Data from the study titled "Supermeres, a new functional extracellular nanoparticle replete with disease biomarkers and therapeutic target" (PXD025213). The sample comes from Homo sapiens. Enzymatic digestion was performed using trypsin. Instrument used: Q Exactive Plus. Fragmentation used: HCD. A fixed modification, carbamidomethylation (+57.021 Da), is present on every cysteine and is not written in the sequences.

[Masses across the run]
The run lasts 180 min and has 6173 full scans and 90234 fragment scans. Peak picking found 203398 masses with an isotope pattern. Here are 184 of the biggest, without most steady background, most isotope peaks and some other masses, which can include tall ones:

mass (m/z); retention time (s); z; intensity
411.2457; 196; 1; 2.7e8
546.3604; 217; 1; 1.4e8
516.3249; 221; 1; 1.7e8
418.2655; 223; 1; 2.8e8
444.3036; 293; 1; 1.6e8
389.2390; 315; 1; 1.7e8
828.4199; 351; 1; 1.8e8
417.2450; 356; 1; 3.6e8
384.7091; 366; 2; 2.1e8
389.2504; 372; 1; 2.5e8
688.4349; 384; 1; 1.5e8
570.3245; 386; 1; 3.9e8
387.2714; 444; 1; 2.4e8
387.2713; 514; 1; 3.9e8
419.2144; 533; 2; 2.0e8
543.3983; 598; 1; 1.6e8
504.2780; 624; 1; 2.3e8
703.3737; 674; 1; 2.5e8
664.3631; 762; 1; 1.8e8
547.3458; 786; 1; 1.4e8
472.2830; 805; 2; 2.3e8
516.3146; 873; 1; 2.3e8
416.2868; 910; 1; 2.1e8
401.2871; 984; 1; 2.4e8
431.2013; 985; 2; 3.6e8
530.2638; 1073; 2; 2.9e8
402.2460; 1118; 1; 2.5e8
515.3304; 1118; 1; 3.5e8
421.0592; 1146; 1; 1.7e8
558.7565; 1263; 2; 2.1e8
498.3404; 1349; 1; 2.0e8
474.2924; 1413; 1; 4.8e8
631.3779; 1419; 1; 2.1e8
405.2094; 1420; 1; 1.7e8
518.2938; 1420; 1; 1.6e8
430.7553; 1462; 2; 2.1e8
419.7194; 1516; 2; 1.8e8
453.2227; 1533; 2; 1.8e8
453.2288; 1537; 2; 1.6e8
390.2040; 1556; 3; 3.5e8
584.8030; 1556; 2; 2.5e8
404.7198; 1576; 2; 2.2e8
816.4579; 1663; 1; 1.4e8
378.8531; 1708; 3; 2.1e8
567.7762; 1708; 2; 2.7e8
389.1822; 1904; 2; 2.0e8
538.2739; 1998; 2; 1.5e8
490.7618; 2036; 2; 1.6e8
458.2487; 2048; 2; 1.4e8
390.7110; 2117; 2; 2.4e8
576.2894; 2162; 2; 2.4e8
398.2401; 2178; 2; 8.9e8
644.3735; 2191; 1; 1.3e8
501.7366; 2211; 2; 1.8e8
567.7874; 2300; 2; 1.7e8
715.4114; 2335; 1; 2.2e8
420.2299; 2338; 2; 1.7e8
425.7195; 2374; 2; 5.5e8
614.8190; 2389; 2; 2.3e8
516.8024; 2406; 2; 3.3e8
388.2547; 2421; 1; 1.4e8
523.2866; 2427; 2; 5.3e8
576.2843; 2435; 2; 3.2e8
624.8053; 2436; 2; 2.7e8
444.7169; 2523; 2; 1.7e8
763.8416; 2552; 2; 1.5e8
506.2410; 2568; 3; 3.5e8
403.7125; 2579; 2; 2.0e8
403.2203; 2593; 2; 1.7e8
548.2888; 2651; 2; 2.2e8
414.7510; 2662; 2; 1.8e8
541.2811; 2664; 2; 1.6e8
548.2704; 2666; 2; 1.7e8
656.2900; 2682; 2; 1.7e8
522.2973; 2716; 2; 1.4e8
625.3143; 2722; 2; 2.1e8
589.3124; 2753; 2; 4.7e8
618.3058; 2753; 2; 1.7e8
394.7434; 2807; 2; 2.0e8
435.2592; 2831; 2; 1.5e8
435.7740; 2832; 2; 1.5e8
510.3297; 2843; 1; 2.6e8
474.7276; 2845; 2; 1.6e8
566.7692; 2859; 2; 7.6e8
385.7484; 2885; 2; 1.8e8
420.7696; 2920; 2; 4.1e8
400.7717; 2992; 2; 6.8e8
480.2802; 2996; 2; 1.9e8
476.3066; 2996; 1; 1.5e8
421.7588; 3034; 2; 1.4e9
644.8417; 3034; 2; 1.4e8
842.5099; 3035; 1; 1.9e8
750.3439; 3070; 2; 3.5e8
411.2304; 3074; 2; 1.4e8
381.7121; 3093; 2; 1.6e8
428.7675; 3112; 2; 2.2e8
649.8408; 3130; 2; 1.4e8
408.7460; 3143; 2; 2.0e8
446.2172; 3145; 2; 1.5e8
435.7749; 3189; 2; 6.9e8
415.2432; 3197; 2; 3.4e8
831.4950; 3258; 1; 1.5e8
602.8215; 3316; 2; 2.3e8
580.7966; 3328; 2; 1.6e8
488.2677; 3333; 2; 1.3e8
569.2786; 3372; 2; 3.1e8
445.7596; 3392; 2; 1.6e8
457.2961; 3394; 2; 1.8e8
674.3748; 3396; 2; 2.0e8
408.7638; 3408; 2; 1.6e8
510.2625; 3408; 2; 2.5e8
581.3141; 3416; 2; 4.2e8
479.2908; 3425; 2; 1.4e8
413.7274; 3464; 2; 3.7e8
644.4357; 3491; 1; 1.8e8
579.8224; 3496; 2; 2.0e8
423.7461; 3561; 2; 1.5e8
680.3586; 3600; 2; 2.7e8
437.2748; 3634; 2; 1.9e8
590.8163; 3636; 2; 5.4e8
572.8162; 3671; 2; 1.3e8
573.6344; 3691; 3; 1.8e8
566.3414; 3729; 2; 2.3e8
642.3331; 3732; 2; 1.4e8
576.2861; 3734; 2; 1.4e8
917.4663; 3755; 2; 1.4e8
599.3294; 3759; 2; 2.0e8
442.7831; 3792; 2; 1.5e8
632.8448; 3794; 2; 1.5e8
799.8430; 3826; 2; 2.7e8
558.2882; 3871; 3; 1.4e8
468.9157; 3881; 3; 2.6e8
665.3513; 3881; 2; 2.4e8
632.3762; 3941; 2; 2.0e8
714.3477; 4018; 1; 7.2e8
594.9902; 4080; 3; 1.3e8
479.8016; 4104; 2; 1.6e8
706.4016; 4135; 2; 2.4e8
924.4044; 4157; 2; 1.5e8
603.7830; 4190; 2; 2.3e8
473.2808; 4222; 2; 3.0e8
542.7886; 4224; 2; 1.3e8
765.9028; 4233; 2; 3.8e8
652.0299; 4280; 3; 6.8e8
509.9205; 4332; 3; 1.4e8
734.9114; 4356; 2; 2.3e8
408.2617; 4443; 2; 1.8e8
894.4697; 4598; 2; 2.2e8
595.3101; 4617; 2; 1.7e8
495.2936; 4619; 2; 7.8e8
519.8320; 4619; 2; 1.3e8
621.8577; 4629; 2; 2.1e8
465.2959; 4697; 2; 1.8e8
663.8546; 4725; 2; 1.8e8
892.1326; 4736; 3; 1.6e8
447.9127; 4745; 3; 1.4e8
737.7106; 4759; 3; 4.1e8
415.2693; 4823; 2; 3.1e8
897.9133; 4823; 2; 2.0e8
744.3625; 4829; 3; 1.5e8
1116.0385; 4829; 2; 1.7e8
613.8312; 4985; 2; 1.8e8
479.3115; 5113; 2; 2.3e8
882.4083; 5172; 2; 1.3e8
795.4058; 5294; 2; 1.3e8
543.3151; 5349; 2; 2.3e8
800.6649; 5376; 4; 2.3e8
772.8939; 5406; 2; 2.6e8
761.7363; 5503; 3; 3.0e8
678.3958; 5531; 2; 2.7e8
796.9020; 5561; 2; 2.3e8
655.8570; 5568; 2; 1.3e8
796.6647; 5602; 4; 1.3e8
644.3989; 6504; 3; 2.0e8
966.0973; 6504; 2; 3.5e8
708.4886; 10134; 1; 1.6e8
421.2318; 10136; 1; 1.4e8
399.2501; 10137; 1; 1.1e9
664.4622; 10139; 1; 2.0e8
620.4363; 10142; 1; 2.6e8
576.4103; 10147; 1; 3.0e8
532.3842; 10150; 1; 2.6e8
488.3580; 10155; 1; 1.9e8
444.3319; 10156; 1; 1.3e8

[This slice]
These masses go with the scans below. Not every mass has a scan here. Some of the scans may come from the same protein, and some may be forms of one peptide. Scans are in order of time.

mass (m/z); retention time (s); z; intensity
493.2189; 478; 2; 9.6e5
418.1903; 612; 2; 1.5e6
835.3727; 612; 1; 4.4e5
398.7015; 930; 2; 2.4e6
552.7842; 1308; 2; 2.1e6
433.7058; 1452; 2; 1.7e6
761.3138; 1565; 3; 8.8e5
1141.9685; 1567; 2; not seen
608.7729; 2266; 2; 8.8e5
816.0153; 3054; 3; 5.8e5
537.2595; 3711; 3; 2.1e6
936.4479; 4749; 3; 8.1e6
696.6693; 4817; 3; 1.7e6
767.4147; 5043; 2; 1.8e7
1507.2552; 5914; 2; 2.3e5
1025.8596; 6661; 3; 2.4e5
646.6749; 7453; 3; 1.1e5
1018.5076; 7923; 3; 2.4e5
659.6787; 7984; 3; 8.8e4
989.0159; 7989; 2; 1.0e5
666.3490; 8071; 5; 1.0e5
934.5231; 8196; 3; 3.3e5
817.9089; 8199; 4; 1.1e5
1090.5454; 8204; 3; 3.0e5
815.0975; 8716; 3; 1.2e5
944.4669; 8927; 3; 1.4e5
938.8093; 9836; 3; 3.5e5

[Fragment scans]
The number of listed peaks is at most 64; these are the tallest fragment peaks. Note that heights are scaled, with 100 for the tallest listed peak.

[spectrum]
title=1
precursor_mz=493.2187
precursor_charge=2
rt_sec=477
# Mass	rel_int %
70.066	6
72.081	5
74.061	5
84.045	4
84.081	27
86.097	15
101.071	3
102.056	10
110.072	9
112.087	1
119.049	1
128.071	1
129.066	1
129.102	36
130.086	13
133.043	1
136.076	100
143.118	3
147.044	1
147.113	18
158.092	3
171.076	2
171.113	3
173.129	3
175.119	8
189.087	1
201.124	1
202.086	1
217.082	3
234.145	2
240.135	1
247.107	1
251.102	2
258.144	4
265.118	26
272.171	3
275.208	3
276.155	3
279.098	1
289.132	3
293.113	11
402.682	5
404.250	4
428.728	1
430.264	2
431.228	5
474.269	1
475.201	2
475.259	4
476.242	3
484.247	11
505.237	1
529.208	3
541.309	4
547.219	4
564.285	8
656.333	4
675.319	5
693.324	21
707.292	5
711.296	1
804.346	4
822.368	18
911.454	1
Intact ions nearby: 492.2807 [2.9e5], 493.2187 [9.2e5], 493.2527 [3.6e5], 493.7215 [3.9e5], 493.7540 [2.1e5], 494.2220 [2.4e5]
Potential peptides:
* YEECKEK [almost certain]
Source protein: Eukaryotic peptide chain release factor GTP-binding subunit ERF3A (GSPT1, P15170) (or a close relative)
Fragment ions: 84.045 imm(E-H2O), 84.081 imm(K-NH3), 102.056 imm(E), 129.102 y1-H2O, 130.086 y1-NH3, 133.043 imm(C(cam)), 136.076 imm(Y), 147.113 y1, 258.144 y2-H2O, 265.118 a2, 276.155 y2, 289.132 int CK, 293.113 b2, 402.682 y6-H2O^2, 404.250 y3, 547.219 int EECK, 564.285 y4, 675.319 y5-H2O, 693.324 y5, 822.368 y6

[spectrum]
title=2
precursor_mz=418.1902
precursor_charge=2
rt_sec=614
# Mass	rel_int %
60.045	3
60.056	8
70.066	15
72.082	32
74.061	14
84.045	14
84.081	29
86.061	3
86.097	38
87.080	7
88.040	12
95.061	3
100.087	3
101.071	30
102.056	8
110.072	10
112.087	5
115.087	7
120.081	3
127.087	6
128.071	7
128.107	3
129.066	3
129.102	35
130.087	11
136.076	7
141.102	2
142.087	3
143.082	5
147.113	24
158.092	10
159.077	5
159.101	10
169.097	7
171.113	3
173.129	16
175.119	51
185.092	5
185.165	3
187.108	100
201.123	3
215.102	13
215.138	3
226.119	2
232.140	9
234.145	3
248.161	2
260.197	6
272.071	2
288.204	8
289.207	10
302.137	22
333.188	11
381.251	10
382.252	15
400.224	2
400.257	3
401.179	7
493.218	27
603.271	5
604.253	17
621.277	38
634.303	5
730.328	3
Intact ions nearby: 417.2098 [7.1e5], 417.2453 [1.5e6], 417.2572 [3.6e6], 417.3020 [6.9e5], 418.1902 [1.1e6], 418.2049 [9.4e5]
Potential peptides:
* DVQCTGR [almost certain]
Source protein: Phosphoribosylformylglycinamidine synthase (PFAS, O15067)
Fragment ions: 72.082 imm(V), 74.061 imm(T), 84.045 imm(Q-NH3), 88.040 a1, 101.071 imm(Q), 112.087 imm(R-NH3), 158.092 y1-NH3, 159.077 int TG, 175.119 y1, 187.108 a2, 215.102 b2, 232.140 y2, 302.137 y5-H2O^2, 333.188 y3, 493.218 y4, 603.271 y5-H2O, 604.253 y5-NH3, 621.277 y5

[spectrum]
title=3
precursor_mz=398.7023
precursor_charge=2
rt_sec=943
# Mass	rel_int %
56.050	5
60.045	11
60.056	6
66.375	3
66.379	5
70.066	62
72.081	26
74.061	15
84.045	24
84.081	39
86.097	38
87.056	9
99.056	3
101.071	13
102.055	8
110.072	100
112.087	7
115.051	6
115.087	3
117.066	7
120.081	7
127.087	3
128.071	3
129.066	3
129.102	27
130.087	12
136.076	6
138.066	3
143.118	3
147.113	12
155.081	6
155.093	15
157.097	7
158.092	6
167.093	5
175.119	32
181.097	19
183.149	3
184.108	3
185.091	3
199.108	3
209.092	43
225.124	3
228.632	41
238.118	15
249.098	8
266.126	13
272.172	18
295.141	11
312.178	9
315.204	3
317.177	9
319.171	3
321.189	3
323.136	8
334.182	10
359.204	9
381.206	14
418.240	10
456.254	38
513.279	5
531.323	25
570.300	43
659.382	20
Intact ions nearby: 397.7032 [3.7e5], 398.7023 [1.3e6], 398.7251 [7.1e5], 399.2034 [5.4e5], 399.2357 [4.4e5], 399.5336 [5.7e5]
Potential peptides:
* EPGGPSPR [almost certain]
Source protein: Phosphoribosylformylglycinamidine synthase (PFAS, O15067)
Fragment ions: 60.045 imm(S), 70.066 imm(P), 84.045 imm(E-H2O), 102.055 a1, 112.087 imm(R-NH3), 158.092 y1-NH3, 175.119 y1, 199.108 a2, 209.092 b2-H2O, 228.632 y4^2, 272.172 y2, 323.136 b4-H2O, 334.182 y7^2, 359.204 y3, 456.254 y4, 513.279 y5, 570.300 y6
Likely co-fragmented peptide: HQIVGSR (2+, m/z 398.73): 266.126 b2, 319.171 y3, 418.240 y4, 531.323 y5, 659.382 y6

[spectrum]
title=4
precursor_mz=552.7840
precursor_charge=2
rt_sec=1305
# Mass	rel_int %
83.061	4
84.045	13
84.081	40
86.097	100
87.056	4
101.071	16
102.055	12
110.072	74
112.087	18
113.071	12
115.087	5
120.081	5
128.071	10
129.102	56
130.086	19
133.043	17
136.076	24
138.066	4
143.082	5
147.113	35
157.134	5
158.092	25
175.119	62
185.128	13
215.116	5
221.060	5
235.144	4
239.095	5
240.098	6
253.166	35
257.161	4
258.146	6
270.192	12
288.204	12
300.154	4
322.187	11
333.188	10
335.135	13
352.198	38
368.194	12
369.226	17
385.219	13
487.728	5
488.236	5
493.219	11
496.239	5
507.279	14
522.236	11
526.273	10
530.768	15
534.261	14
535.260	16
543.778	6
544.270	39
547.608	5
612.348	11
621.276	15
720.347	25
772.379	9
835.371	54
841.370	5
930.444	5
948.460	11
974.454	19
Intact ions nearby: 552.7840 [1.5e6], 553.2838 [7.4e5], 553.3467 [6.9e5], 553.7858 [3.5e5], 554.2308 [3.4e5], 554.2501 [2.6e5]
Relative to scan 2, this peptide measures about 269.19 Da heavier. Recurring here: that scan's y1, y3, y4 and y5.
Potential peptides:
* IRDVQCTGR [almost certain]
Source protein: Phosphoribosylformylglycinamidine synthase (PFAS, O15067)
Fragment ions: 84.045 imm(Q-NH3), 86.097 imm(L/I), 101.071 imm(Q), 112.087 imm(R-NH3), 133.043 imm(C(cam)), 158.092 y1-NH3, 175.119 y1, 215.116 y2-NH3, 253.166 b2-NH3, 270.192 b2, 333.188 y3, 368.194 b3-NH3, 385.219 b3, 487.728 y8-NH3^2, 493.219 y4, 496.239 y8^2, 543.778 precursor-H2O^2, 544.270 precursor-NH3^2, 612.348 b5, 621.276 y5, 720.347 y6, 772.379 b6, 835.371 y7, 930.444 b8, 974.454 y8-NH3

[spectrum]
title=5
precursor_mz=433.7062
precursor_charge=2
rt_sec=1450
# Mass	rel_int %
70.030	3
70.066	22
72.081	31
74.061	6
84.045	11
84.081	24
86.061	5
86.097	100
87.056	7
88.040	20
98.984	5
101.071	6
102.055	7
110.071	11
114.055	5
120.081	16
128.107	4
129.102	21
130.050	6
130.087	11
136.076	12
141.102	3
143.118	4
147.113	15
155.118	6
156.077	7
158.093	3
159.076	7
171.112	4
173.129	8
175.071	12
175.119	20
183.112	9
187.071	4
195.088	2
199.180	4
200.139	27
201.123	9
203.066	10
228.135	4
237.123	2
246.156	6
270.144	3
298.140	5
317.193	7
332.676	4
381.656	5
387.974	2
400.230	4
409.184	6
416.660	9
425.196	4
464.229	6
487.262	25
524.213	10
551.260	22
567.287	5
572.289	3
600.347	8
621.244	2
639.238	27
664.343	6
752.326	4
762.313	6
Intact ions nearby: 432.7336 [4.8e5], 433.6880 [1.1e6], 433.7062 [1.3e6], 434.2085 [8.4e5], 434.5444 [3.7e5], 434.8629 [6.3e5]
Potential peptides:
* DSLSM(+15.99)AAR [almost certain]
Source protein: Phosphoribosylformylglycinamidine synthase (PFAS, O15067)
Fragment ions: 86.097 imm(L/I), 88.040 a1, 158.093 y1-NH3, 175.071 a2, 175.119 y1, 203.066 b2, 246.156 y2, 298.140 b3-H2O, 317.193 y3, 332.676 y6^2, 400.230 y4-CH4SO, 425.196 precursor-NH3^2, 464.229 y4, 487.262 y5-CH4SO, 551.260 y5, 600.347 y6-CH4SO, 664.343 y6

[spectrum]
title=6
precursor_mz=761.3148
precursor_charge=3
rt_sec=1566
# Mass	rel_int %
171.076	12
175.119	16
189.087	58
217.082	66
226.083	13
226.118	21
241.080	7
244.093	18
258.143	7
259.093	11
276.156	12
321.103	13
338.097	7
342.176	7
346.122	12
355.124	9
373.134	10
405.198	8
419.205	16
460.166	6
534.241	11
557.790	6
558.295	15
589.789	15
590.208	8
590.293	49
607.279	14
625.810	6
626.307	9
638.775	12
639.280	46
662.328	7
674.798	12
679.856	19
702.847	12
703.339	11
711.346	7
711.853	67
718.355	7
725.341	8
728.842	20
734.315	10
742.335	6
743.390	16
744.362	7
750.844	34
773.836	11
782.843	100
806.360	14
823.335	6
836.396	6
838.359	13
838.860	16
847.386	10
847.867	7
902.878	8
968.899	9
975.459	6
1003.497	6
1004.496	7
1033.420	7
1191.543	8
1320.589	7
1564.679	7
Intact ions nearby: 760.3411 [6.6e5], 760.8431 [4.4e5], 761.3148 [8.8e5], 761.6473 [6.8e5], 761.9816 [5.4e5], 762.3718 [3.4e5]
Potential peptides:
* SEENEEPM(+15.99)ETDQNAKEEEK [almost certain]
Source protein: Heat shock 70 kDa protein 4 (HSPA4, P34932)
Fragment ions: 189.087 a2, 217.082 b2, 258.143 y2-H2O, 276.156 y2, 346.122 b3, 355.124 int EEN-H2O, 373.134 int EEN, 405.198 y3, 460.166 b4, 534.241 y4, 590.208 int PM(+15.99)ETD, 662.328 y5, 734.315 y12^2, 750.844 y13-CH4SO^2, 773.836 y13-H2O^2, 782.843 y13^2, 838.359 y14-H2O^2, 838.860 y14-NH3^2, 902.878 y15-H2O^2, 968.899 y16^2, 975.459 y8, 1033.420 y17^2, 1191.543 y10, 1320.589 y11, 1564.679 y13

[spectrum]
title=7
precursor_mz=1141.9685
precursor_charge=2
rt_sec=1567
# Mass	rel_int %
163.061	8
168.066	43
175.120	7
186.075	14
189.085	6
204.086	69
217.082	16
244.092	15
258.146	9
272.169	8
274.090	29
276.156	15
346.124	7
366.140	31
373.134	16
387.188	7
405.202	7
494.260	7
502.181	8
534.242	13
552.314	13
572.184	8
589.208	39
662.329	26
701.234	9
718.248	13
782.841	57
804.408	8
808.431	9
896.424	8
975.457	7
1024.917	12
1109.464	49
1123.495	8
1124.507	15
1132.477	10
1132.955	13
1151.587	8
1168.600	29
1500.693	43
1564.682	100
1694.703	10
Potential peptides:
* SEENEEPM(+15.99)ETDQNAKEEEK as its M+1 isotope [almost certain]
Source protein: Heat shock 70 kDa protein 4 (HSPA4, P34932)
Fragment ions: 189.085 a2, 217.082 b2, 244.092 int EN, 258.146 y2-H2O, 276.156 y2, 346.124 b3, 373.134 int EEN, 387.188 y3-H2O, 405.202 y3, 534.242 y4, 572.184 b5-NH3, 589.208 b5, 662.329 y5, 701.234 b6-NH3, 718.248 b6, 782.841 y13^2, 975.457 y8, 1024.917 y17-NH3^2, 1109.464 precursor-CH4SO^2, 1132.477 precursor-H2O^2, 1132.955 precursor-NH3^2, 1564.682 y13

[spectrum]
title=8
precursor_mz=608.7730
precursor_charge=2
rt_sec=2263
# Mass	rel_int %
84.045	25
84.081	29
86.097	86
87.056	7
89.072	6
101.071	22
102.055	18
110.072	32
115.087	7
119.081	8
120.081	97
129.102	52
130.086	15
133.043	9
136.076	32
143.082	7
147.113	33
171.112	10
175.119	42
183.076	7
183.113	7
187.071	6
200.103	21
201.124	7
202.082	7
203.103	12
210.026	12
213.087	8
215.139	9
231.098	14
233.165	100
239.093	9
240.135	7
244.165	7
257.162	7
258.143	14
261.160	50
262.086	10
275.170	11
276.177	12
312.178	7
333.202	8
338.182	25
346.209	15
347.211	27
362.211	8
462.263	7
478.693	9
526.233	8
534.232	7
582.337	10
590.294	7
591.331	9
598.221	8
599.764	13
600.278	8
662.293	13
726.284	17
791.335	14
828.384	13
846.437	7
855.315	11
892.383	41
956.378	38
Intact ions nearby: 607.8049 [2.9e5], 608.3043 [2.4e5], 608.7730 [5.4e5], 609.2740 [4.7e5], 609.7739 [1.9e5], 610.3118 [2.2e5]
Potential peptides:
* FLTEQM(+15.99)M(+15.99)ER [almost certain]
Source protein: Cohesin subunit SA-1 (STAG1, Q8WVM7)
Fragment ions: 84.045 imm(E-H2O), 86.097 imm(L/I), 101.071 imm(Q), 102.055 imm(E), 120.081 imm(F), 175.119 y1, 233.165 a2, 261.160 b2, 362.211 b3, 478.693 y7^2, 526.233 y8-H2O^2, 534.232 y4-CH4SO, 599.764 precursor-H2O^2, 662.293 y5-CH4SO, 726.284 y5, 791.335 y6-CH4SO, 892.383 y7-CH4SO, 956.378 y7

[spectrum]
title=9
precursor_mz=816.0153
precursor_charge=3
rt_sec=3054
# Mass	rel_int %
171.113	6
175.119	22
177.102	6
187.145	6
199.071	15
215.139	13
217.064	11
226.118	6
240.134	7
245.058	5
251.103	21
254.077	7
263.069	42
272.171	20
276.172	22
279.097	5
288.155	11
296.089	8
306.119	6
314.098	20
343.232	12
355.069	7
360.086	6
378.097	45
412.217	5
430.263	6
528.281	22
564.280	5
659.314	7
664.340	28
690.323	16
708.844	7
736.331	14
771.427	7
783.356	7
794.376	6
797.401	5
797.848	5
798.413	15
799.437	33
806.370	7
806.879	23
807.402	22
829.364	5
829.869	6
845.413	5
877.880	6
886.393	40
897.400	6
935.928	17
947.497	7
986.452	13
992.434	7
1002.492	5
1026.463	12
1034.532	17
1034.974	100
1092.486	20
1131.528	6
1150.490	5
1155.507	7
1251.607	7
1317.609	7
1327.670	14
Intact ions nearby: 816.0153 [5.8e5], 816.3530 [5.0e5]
Potential peptides:
* M(+15.99)DDPTVNWSNERYEECKEK [highly likely]
Source protein: Eukaryotic peptide chain release factor GTP-binding subunit ERF3A (GSPT1, P15170)
Fragment ions: 199.071 b2-CH4SO, 245.058 b2-H2O, 263.069 b2, 314.098 b3-CH4SO, 360.086 b3-H2O, 378.097 b3, 412.217 int PTVN, 564.280 y4, 690.323 y16^3, 736.331 y11^2, 829.364 y12^2, 829.869 y12^2+i, 877.880 y13-NH3^2, 886.393 y13^2, 935.928 y14^2, 986.452 y15^2, 1026.463 y16-NH3^2, 1034.974 y16^2, 1092.486 y17^2

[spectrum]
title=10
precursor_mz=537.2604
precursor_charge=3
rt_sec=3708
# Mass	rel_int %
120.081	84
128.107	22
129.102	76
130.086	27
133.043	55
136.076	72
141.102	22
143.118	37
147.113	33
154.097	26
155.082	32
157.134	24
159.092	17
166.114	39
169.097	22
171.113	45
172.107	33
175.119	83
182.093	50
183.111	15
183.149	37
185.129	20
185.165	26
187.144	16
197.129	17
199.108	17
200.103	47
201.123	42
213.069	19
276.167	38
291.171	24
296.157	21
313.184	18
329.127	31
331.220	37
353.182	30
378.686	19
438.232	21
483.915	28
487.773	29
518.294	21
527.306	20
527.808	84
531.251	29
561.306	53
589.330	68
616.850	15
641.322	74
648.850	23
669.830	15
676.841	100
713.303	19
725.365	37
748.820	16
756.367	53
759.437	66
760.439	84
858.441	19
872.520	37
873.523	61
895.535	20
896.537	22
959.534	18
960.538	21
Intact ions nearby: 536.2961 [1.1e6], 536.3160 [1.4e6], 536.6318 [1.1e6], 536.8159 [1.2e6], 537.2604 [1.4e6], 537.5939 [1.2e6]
Potential peptides:
* CPACFVGTITGDRR [almost certain]
Source protein: Phosphoribosylformylglycinamidine synthase (PFAS, O15067)
Fragment ions: 120.081 imm(F), 133.043 a1, 166.114 y2^2, 175.119 y1, 329.127 b3, 331.220 y2, 483.915 y13^3, 487.773 y9^2, 531.251 precursor-H2O^3, 561.306 y10^2, 641.322 y11^2, 676.841 y12^2, 725.365 y13^2, 858.441 y8-NH3
Likely co-fragmented peptide: QAIGIALETR (2+, m/z 536.31): 200.103 b2, 276.167 y2, 518.294 y4, 589.330 y5, 759.437 y7, 872.520 y8

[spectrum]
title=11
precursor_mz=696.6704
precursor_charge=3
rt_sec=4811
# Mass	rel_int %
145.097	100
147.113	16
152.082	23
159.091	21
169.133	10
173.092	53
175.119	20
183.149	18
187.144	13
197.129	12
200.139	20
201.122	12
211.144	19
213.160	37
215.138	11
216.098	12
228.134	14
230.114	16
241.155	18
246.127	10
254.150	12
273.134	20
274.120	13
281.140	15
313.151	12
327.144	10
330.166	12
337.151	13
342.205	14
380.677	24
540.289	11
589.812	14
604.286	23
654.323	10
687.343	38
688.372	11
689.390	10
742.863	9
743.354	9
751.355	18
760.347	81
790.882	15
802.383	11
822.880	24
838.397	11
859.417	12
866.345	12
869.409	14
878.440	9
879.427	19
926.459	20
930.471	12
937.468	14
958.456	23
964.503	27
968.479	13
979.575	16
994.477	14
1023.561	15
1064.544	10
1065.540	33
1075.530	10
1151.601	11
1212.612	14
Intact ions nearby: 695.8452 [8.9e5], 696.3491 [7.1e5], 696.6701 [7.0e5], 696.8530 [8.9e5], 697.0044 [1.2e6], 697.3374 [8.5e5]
Potential peptides:
* TAGTICLETFKDFPQM(+15.99)GR [almost certain]
Source protein: Eukaryotic peptide chain release factor GTP-binding subunit ERF3A (GSPT1, P15170) (or a close relative)
Fragment ions: 145.097 a2, 173.092 b2, 175.119 y1, 230.114 b3, 313.151 b4-H2O, 540.289 y5-CH4SO, 742.863 b13^2, 751.355 y6, 790.882 y13-CH4SO^2, 802.383 y7-CH4SO, 822.880 y13^2, 879.427 y14^2, 926.459 y16-CH4SO^2, 958.456 y16^2, 994.477 y8

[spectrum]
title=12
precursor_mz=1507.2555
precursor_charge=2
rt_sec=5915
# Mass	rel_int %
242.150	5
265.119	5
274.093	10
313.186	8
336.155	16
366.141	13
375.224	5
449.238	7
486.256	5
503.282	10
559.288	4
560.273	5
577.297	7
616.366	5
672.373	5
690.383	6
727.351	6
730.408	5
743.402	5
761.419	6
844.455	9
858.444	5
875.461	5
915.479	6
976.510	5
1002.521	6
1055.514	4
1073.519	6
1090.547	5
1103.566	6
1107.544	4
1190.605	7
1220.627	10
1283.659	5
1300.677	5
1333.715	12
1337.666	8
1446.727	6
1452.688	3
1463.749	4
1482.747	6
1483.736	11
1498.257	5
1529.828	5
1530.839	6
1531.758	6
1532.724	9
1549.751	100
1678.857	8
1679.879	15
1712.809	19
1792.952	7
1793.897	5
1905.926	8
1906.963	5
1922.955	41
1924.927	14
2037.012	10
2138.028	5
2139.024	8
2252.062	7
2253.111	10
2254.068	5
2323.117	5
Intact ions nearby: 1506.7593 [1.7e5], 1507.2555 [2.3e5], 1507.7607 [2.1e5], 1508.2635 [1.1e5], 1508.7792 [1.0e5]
Potential peptides:
* TYALQLANTNPLYPDFSTSANNIQIDK as its M+1 isotope [almost certain]
Source protein: N-acetylgalactosamine kinase (GALK2, Q01415)
Fragment ions: 242.150 int LQ, 265.119 b2, 313.186 int ALQ, 336.155 b3, 375.224 y3, 449.238 b4, 486.256 y4-NH3, 503.282 y4, 559.288 b5-H2O, 560.273 b5-NH3, 577.297 b5, 616.366 y5, 672.373 b6-H2O, 690.383 b6, 730.408 y6, 743.402 b7-H2O, 761.419 b7, 844.455 y7, 858.444 b8-NH3, 875.461 b8, 915.479 y8, 976.510 b9, 1002.521 y9, 1073.519 b10-NH3, 1090.547 b10, 1103.566 y10, 1190.605 y11, 1283.659 b12-NH3, 1300.677 b12, 1337.666 y12, 1446.727 b13-NH3, 1452.688 y13, 1463.749 b13, 1532.724 y14-NH3, 1549.751 y14, 1712.809 y15, 1905.926 y17-NH3, 1922.955 y17, 2138.028 y19, 2139.024 y19+i, 2252.062 y20, 2323.117 y21

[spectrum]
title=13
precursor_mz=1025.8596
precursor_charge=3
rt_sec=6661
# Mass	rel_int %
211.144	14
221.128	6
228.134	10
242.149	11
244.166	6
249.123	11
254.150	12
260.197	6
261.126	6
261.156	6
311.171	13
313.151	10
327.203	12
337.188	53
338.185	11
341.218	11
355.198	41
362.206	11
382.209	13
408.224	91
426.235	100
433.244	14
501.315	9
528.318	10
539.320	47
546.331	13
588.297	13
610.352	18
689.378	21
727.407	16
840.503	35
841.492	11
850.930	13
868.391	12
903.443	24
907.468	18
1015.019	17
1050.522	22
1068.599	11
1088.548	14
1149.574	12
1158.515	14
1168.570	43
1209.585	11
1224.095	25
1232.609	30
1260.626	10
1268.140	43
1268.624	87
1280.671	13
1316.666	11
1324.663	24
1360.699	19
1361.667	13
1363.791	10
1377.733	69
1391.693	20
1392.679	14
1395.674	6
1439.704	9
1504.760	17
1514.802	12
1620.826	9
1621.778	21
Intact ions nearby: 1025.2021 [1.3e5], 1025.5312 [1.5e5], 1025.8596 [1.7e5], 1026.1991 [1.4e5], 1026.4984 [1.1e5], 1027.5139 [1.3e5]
Potential peptides: no confident match

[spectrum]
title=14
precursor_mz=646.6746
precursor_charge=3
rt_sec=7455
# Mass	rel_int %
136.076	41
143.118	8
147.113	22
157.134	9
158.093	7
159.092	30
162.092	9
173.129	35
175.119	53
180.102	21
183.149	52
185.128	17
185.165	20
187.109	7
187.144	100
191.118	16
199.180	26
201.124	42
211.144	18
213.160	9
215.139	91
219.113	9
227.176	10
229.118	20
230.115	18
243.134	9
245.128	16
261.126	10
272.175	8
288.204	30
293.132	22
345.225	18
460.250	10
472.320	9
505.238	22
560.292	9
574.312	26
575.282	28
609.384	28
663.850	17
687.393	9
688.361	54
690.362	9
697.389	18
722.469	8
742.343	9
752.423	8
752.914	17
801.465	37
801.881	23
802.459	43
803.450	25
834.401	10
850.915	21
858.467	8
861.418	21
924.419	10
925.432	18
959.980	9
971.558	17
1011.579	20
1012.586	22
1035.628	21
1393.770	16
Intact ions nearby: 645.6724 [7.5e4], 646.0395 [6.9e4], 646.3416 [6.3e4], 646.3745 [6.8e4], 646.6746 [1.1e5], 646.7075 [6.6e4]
Potential peptides:
* LM(+15.99)WLFGCPLLLDDVAR as its M+3 isotope [almost certain]
Source protein: Phosphoribosylformylglycinamidine synthase (PFAS, O15067)
Fragment ions: 158.093 y1-NH3, 159.092 imm(W), 175.119 y1, 261.126 b2, 345.225 y3, 460.250 y4, 560.292 b4, 575.282 y5, 688.361 y6, 924.419 b7, 1011.579 y9, 1012.586 y9+i

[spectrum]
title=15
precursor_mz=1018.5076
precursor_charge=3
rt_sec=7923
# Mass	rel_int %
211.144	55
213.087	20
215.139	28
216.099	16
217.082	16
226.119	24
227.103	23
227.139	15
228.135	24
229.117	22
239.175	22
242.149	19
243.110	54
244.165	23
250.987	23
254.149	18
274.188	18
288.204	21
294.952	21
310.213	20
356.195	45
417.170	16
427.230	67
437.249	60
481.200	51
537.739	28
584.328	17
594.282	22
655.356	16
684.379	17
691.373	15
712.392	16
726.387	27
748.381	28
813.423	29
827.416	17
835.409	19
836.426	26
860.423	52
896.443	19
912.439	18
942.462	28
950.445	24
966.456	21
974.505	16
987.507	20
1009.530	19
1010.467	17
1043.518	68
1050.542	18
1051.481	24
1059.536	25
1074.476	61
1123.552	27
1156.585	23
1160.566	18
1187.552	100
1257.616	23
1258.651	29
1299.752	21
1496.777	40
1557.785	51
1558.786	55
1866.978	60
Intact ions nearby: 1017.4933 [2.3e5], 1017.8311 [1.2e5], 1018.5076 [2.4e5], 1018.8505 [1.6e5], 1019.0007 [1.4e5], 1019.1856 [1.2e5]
Potential peptides:
* HM(+15.99)VSSM(+15.99)QQILPIVWNTLTESAAFYVR [highly likely]
Source protein: Importin-9 (IPO9, Q96P70)
Fragment ions: 227.103 b4-H2O^2, 274.188 y2, 310.213 int PIV, 417.170 b7^2, 437.249 y3, 481.200 b8^2, 537.739 b9^2, 584.328 y4, 594.282 b10^2, 655.356 y5, 726.387 y6, 813.423 y7, 942.462 y8, 1010.467 b9-CH4SO, 1043.518 y9, 1074.476 b9, 1123.552 b10-CH4SO, 1156.585 y10, 1187.552 b10, 1496.777 b13, 1557.785 y13, 1558.786 y13+i, 1866.978 y16

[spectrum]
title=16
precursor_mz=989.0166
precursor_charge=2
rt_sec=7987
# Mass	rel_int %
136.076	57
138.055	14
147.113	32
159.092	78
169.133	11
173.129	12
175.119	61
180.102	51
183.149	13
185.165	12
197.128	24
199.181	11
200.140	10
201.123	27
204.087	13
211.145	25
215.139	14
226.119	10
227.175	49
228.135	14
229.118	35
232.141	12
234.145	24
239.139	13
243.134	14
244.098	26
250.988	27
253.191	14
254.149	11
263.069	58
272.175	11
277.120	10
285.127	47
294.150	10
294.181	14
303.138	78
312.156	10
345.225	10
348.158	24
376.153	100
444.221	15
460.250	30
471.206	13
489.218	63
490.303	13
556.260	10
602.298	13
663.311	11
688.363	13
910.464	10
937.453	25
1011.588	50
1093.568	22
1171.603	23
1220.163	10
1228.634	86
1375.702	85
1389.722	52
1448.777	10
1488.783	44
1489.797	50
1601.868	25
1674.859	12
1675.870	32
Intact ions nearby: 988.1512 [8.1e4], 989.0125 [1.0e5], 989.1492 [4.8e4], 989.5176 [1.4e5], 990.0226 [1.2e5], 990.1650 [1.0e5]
Potential peptides:
* (+42.01)-LM(+15.99)WLFGCPLLLDDVAR [highly likely]
Source protein: Phosphoribosylformylglycinamidine synthase (PFAS, O15067)
Fragment ions: 159.092 imm(W), 175.119 y1, 239.139 b2-CH4SO, 285.127 b2-H2O, 303.138 b2, 345.225 y3, 460.250 y4, 471.206 b3-H2O, 489.218 b3, 602.298 b4, 688.363 y6, 1011.588 y9, 1171.603 y10, 1228.634 y11, 1375.702 y12, 1488.783 y13, 1489.797 y13+i, 1674.859 y14

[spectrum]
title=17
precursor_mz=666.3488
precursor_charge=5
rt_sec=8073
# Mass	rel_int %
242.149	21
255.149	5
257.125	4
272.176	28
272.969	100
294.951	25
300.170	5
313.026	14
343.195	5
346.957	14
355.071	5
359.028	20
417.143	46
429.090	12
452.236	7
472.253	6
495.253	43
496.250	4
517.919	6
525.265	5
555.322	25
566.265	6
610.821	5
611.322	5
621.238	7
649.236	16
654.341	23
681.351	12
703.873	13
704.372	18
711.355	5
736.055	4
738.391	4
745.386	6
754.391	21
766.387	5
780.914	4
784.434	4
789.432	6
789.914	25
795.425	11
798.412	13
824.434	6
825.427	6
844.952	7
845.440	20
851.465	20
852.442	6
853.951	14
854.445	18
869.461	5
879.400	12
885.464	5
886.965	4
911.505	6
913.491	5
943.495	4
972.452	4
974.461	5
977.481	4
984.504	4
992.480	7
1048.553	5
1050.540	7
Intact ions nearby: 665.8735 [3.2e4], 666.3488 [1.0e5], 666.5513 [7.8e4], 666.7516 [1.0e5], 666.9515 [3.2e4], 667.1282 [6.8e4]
Potential peptides:
* FTVAM(+15.99)SPELIQQFLQATVSGLHETQPPSVR [highly likely]
Source protein: Importin-9 (IPO9, Q96P70)
Fragment ions: 555.322 y5, 566.265 b5, 610.821 y11^2, 611.322 y11^2+i, 654.341 y12^2, 703.873 y13^2, 704.372 y13^2+i, 745.386 y14-H2O^2, 754.391 y14^2, 780.914 y15-H2O^2, 784.434 y7, 789.914 y15^2, 844.952 y16-H2O^2, 845.440 y16-NH3^2, 853.951 y16^2, 854.445 y16^2+i, 879.400 b8, 913.491 y8, 974.461 b9-H2O, 992.480 b9, 1050.540 y9

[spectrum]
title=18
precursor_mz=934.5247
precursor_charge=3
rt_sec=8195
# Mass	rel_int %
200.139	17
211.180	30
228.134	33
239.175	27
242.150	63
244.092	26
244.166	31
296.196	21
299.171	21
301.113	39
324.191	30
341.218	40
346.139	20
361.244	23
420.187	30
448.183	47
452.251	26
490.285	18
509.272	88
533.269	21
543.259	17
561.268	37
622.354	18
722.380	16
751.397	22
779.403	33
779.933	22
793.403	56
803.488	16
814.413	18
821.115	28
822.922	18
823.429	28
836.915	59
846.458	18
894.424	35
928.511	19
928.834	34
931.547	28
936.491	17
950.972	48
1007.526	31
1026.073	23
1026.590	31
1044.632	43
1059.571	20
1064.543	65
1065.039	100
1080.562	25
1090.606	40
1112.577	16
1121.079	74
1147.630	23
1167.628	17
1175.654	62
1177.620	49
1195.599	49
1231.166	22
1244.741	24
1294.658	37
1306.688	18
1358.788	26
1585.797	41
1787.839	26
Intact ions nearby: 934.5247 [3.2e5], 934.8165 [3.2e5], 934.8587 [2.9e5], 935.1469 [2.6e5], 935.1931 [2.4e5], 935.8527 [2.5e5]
Potential peptides:
* (-17.03)-QVIQGLEALKNEHNSILQSLLETLK [almost certain]
Source protein: Kinesin light chain 1 (KLC1, Q07866)
Fragment ions: 296.196 a3, 299.171 int IQG, 324.191 b3, 341.218 int VIQ, 361.244 y3, 452.251 b4, 490.285 y4, 509.272 b5, 622.354 b6, 722.380 b13^2, 751.397 b7, 779.403 b14^2, 803.488 y7, 814.413 b15-NH3^2, 822.922 b15^2, 823.429 b15^2+i, 928.511 precursor-H2O^3, 928.834 precursor-NH3^3, 931.547 y8, 1026.073 y18^2, 1044.632 y9, 1090.606 y19^2, 1147.630 b21-H2O^2, 1175.654 y21^2, 1231.166 y22-NH3^2, 1244.741 y11, 1306.688 b12, 1358.788 y12

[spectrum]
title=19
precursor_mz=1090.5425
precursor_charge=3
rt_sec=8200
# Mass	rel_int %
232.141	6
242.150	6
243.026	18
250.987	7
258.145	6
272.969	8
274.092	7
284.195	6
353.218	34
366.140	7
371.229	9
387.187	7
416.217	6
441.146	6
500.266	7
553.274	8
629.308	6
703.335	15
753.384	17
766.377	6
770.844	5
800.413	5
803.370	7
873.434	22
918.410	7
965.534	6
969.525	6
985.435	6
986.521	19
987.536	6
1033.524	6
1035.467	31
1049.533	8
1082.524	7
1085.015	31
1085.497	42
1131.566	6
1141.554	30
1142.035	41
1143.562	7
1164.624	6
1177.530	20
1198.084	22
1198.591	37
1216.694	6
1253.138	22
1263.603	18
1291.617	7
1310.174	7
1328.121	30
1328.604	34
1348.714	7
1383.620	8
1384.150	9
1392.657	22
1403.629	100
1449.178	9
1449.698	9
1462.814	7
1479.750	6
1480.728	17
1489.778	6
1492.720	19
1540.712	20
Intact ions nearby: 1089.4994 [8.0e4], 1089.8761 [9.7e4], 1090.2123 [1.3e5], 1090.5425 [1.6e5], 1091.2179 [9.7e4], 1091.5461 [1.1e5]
Potential peptides:
* LGISLEEMLLVTEDALHPEPYNPEEICR as its M+2 isotope [highly likely]
Source protein: N-acetylgalactosamine kinase (GALK2, Q01415)
Fragment ions: 258.145 int GIS, 284.195 b3, 353.218 b4-H2O, 371.229 b4, 770.844 y12^2, 803.370 y6, 873.434 b8, 986.521 b9, 1035.467 y17^2, 1085.015 y18^2, 1141.554 y19^2, 1177.530 y9, 1198.084 y20^2, 1198.591 y20^2+i, 1263.603 y21^2, 1328.121 y22^2, 1383.620 y23-H2O^2, 1384.150 y23-NH3^2, 1392.657 y23^2, 1403.629 y11, 1449.178 y24^2, 1492.720 y25^2, 1540.712 y12

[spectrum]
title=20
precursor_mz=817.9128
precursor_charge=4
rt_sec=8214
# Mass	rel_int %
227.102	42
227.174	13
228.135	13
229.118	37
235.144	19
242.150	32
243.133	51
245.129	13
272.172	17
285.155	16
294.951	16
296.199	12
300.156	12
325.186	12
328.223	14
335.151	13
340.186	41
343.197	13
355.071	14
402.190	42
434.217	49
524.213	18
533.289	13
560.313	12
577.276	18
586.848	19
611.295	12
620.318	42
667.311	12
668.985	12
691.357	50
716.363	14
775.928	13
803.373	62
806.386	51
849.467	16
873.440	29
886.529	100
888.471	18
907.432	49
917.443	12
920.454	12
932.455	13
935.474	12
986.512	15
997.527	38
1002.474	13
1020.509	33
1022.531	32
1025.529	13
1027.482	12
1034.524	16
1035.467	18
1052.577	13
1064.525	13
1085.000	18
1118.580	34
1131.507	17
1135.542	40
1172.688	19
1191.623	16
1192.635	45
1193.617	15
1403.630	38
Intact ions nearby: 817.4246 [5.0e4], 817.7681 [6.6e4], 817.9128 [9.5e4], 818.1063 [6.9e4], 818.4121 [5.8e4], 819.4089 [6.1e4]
Potential peptides:
* LGISLEEMLLVTEDALHPEPYNPEEICR as its M+1 isotope [highly likely]
Source protein: N-acetylgalactosamine kinase (GALK2, Q01415)
Fragment ions: 335.151 y2, 402.190 y6^2, 577.276 y4, 803.373 y6, 873.440 b8, 1035.467 y17^2, 1085.000 y18^2, 1403.630 y11

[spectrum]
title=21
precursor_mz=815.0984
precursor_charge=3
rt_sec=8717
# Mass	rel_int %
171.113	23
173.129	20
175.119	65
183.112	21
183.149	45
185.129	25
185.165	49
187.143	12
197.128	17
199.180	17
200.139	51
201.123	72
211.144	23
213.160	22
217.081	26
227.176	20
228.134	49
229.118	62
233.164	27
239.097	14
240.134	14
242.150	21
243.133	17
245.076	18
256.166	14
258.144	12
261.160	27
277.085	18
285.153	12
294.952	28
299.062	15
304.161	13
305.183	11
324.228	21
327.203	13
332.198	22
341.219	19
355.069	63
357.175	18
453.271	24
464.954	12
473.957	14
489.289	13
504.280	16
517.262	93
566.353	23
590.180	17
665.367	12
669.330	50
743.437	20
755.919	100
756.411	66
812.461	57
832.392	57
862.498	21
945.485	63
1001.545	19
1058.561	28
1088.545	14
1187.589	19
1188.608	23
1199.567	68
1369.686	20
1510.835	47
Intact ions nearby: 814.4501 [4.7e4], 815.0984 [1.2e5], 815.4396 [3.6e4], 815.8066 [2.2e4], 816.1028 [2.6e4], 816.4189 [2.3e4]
Potential peptides:
* TDM(+15.99)ENLVLPILEILYHVEER as its M+1 isotope [highly likely]
Source protein: Dymeclin (DYM, Q7RTS9)
Fragment ions: 175.119 y1, 217.081 b2, 304.161 y2, 324.228 int LPI, 327.203 int NLV, 357.175 int ENL, 453.271 int PILE, 566.353 int PILEI, 590.180 b5-NH3, 669.330 y5, 755.919 y12^2, 812.461 y13^2, 832.392 y6, 945.485 y7, 1058.561 y8, 1187.589 y9, 1510.835 y12

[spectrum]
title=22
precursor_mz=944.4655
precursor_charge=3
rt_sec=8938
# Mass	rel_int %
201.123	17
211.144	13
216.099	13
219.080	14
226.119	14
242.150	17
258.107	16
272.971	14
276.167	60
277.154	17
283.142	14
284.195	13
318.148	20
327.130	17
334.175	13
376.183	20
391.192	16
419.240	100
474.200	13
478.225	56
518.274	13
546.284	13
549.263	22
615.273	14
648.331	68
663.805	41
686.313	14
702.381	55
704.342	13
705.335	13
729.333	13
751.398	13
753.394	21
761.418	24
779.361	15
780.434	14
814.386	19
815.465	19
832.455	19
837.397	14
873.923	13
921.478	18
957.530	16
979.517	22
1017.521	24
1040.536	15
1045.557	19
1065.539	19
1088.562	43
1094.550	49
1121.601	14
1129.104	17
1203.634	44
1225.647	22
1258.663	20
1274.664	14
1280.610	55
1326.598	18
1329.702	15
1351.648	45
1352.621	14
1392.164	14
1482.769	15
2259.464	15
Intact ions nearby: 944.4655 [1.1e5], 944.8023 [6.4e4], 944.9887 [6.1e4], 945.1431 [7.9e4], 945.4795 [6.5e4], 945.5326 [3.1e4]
Potential peptides:
* LPGEGAALADACEAMVAVM(+15.99)AALGVAVDGGK as its M+1 isotope [highly likely]
Source protein: Phosphoribosylformylglycinamidine synthase (PFAS, O15067)
Fragment ions: 211.144 b2, 376.183 y4, 546.284 y6, 702.381 y8, 780.434 b9, 815.465 y9, 957.530 y11, 1203.634 y13, 1274.664 y14, 1326.598 b14

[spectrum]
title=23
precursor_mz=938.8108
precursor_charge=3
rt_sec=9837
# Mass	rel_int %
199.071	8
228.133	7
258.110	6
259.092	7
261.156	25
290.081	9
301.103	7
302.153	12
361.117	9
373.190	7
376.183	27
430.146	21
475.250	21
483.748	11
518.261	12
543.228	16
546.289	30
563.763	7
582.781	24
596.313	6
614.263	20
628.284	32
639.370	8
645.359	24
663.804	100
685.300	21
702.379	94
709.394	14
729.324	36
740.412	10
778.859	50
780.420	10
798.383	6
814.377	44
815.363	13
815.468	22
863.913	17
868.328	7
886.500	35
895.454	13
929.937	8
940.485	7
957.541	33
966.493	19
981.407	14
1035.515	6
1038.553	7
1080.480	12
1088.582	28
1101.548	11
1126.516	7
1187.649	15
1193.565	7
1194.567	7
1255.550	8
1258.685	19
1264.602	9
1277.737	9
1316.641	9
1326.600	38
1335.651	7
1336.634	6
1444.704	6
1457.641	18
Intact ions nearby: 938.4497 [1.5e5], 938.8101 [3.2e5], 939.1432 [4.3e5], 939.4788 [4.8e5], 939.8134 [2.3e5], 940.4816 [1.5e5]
Potential peptides:
* LPGEGAALADACEAMVAVMAALGVAVDGGK [about even]
* PLGEGAALADACEAMVAVMAALGVAVDGGK [about even]
Source protein: Phosphoribosylformylglycinamidine synthase (PFAS, O15067), if the peptide is right
Fragment ions under the best match: 228.133 int GVA, 258.110 int EGA, 261.156 y3, 290.081 int CE, 302.153 int AMV, 361.117 int ACE, 373.190 int AMVA, 376.183 y4, 475.250 y5, 546.289 y6, 596.313 b7, 645.359 y7, 702.379 y8, 709.394 b8, 780.420 b9, 815.468 y9, 886.500 y10, 895.454 b10, 957.541 y11, 966.493 b11, 1088.582 y12, 1101.548 y23-NH3^2, 1126.516 b12, 1187.649 y13, 1255.550 b13, 1258.685 y14, 1326.600 b14, 1457.641 b15

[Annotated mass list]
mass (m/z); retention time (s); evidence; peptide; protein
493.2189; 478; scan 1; YEECKEK; GSPT1 (or a close relative)
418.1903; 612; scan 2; DVQCTGR; PFAS
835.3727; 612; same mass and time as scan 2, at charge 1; DVQCTGR; PFAS
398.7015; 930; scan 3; EPGGPSPR; PFAS
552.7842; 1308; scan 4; IRDVQCTGR; PFAS
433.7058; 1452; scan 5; DSLSM(+15.99)AAR; PFAS
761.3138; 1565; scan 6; SEENEEPM(+15.99)ETDQNAKEEEK; HSPA4
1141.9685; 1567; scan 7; SEENEEPM(+15.99)ETDQNAKEEEK as its M+1 isotope; HSPA4
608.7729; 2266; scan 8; FLTEQM(+15.99)M(+15.99)ER; STAG1
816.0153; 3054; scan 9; M(+15.99)DDPTVNWSNERYEECKEK; GSPT1
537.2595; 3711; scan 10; CPACFVGTITGDRR; PFAS
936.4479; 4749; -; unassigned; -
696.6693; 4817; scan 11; TAGTICLETFKDFPQM(+15.99)GR; GSPT1 (or a close relative)
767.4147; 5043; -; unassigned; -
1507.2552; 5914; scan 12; TYALQLANTNPLYPDFSTSANNIQIDK as its M+1 isotope; GALK2
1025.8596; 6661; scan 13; unassigned; -
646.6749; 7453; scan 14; LM(+15.99)WLFGCPLLLDDVAR as its M+3 isotope; PFAS
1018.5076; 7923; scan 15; HM(+15.99)VSSM(+15.99)QQILPIVWNTLTESAAFYVR; IPO9
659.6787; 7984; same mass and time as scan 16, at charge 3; (+42.01)-LM(+15.99)WLFGCPLLLDDVAR; PFAS
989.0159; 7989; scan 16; (+42.01)-LM(+15.99)WLFGCPLLLDDVAR; PFAS
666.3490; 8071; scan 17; FTVAM(+15.99)SPELIQQFLQATVSGLHETQPPSVR; IPO9
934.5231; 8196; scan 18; (-17.03)-QVIQGLEALKNEHNSILQSLLETLK; KLC1
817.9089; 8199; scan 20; LGISLEEMLLVTEDALHPEPYNPEEICR as its M+1 isotope; GALK2
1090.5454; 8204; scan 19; LGISLEEMLLVTEDALHPEPYNPEEICR as its M+2 isotope; GALK2
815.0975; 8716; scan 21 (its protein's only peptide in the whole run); TDM(+15.99)ENLVLPILEILYHVEER as its M+1 isotope; DYM (rests on one peptide)
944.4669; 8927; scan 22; LPGEGAALADACEAMVAVM(+15.99)AALGVAVDGGK as its M+1 isotope; PFAS
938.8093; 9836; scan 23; LPGEGAALADACEAMVAVMAALGVAVDGGK (only a guess); PFAS, if the peptide is right

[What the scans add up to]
- Scans 1, 9 and 11: 3 peptides of Eukaryotic peptide chain release factor GTP-binding subunit ERF3A (GSPT1, P15170). These scans cover residues 222-240 and 459-476 of its 499 residues. 2 of the peptides could also come from a close relative.
- Scans 2, 3, 4, 5, 10, 14, 16 and 22: 7 peptides of Phosphoribosylformylglycinamidine synthase (PFAS, O15067). These scans cover residues 60-75, 331-339, 584-597, 774-811 and 1057-1064 of its 1338 residues. Scan 23 may belong here too.
- Scans 12, 19 and 20: 2 peptides of N-acetylgalactosamine kinase (GALK2, Q01415). These scans cover residues 76-102 and 275-302 of its 458 residues.
- Scans 15 and 17: 2 peptides of Importin-9 (IPO9, Q96P70). These scans cover residues 282-307 and 505-534 of its 1041 residues.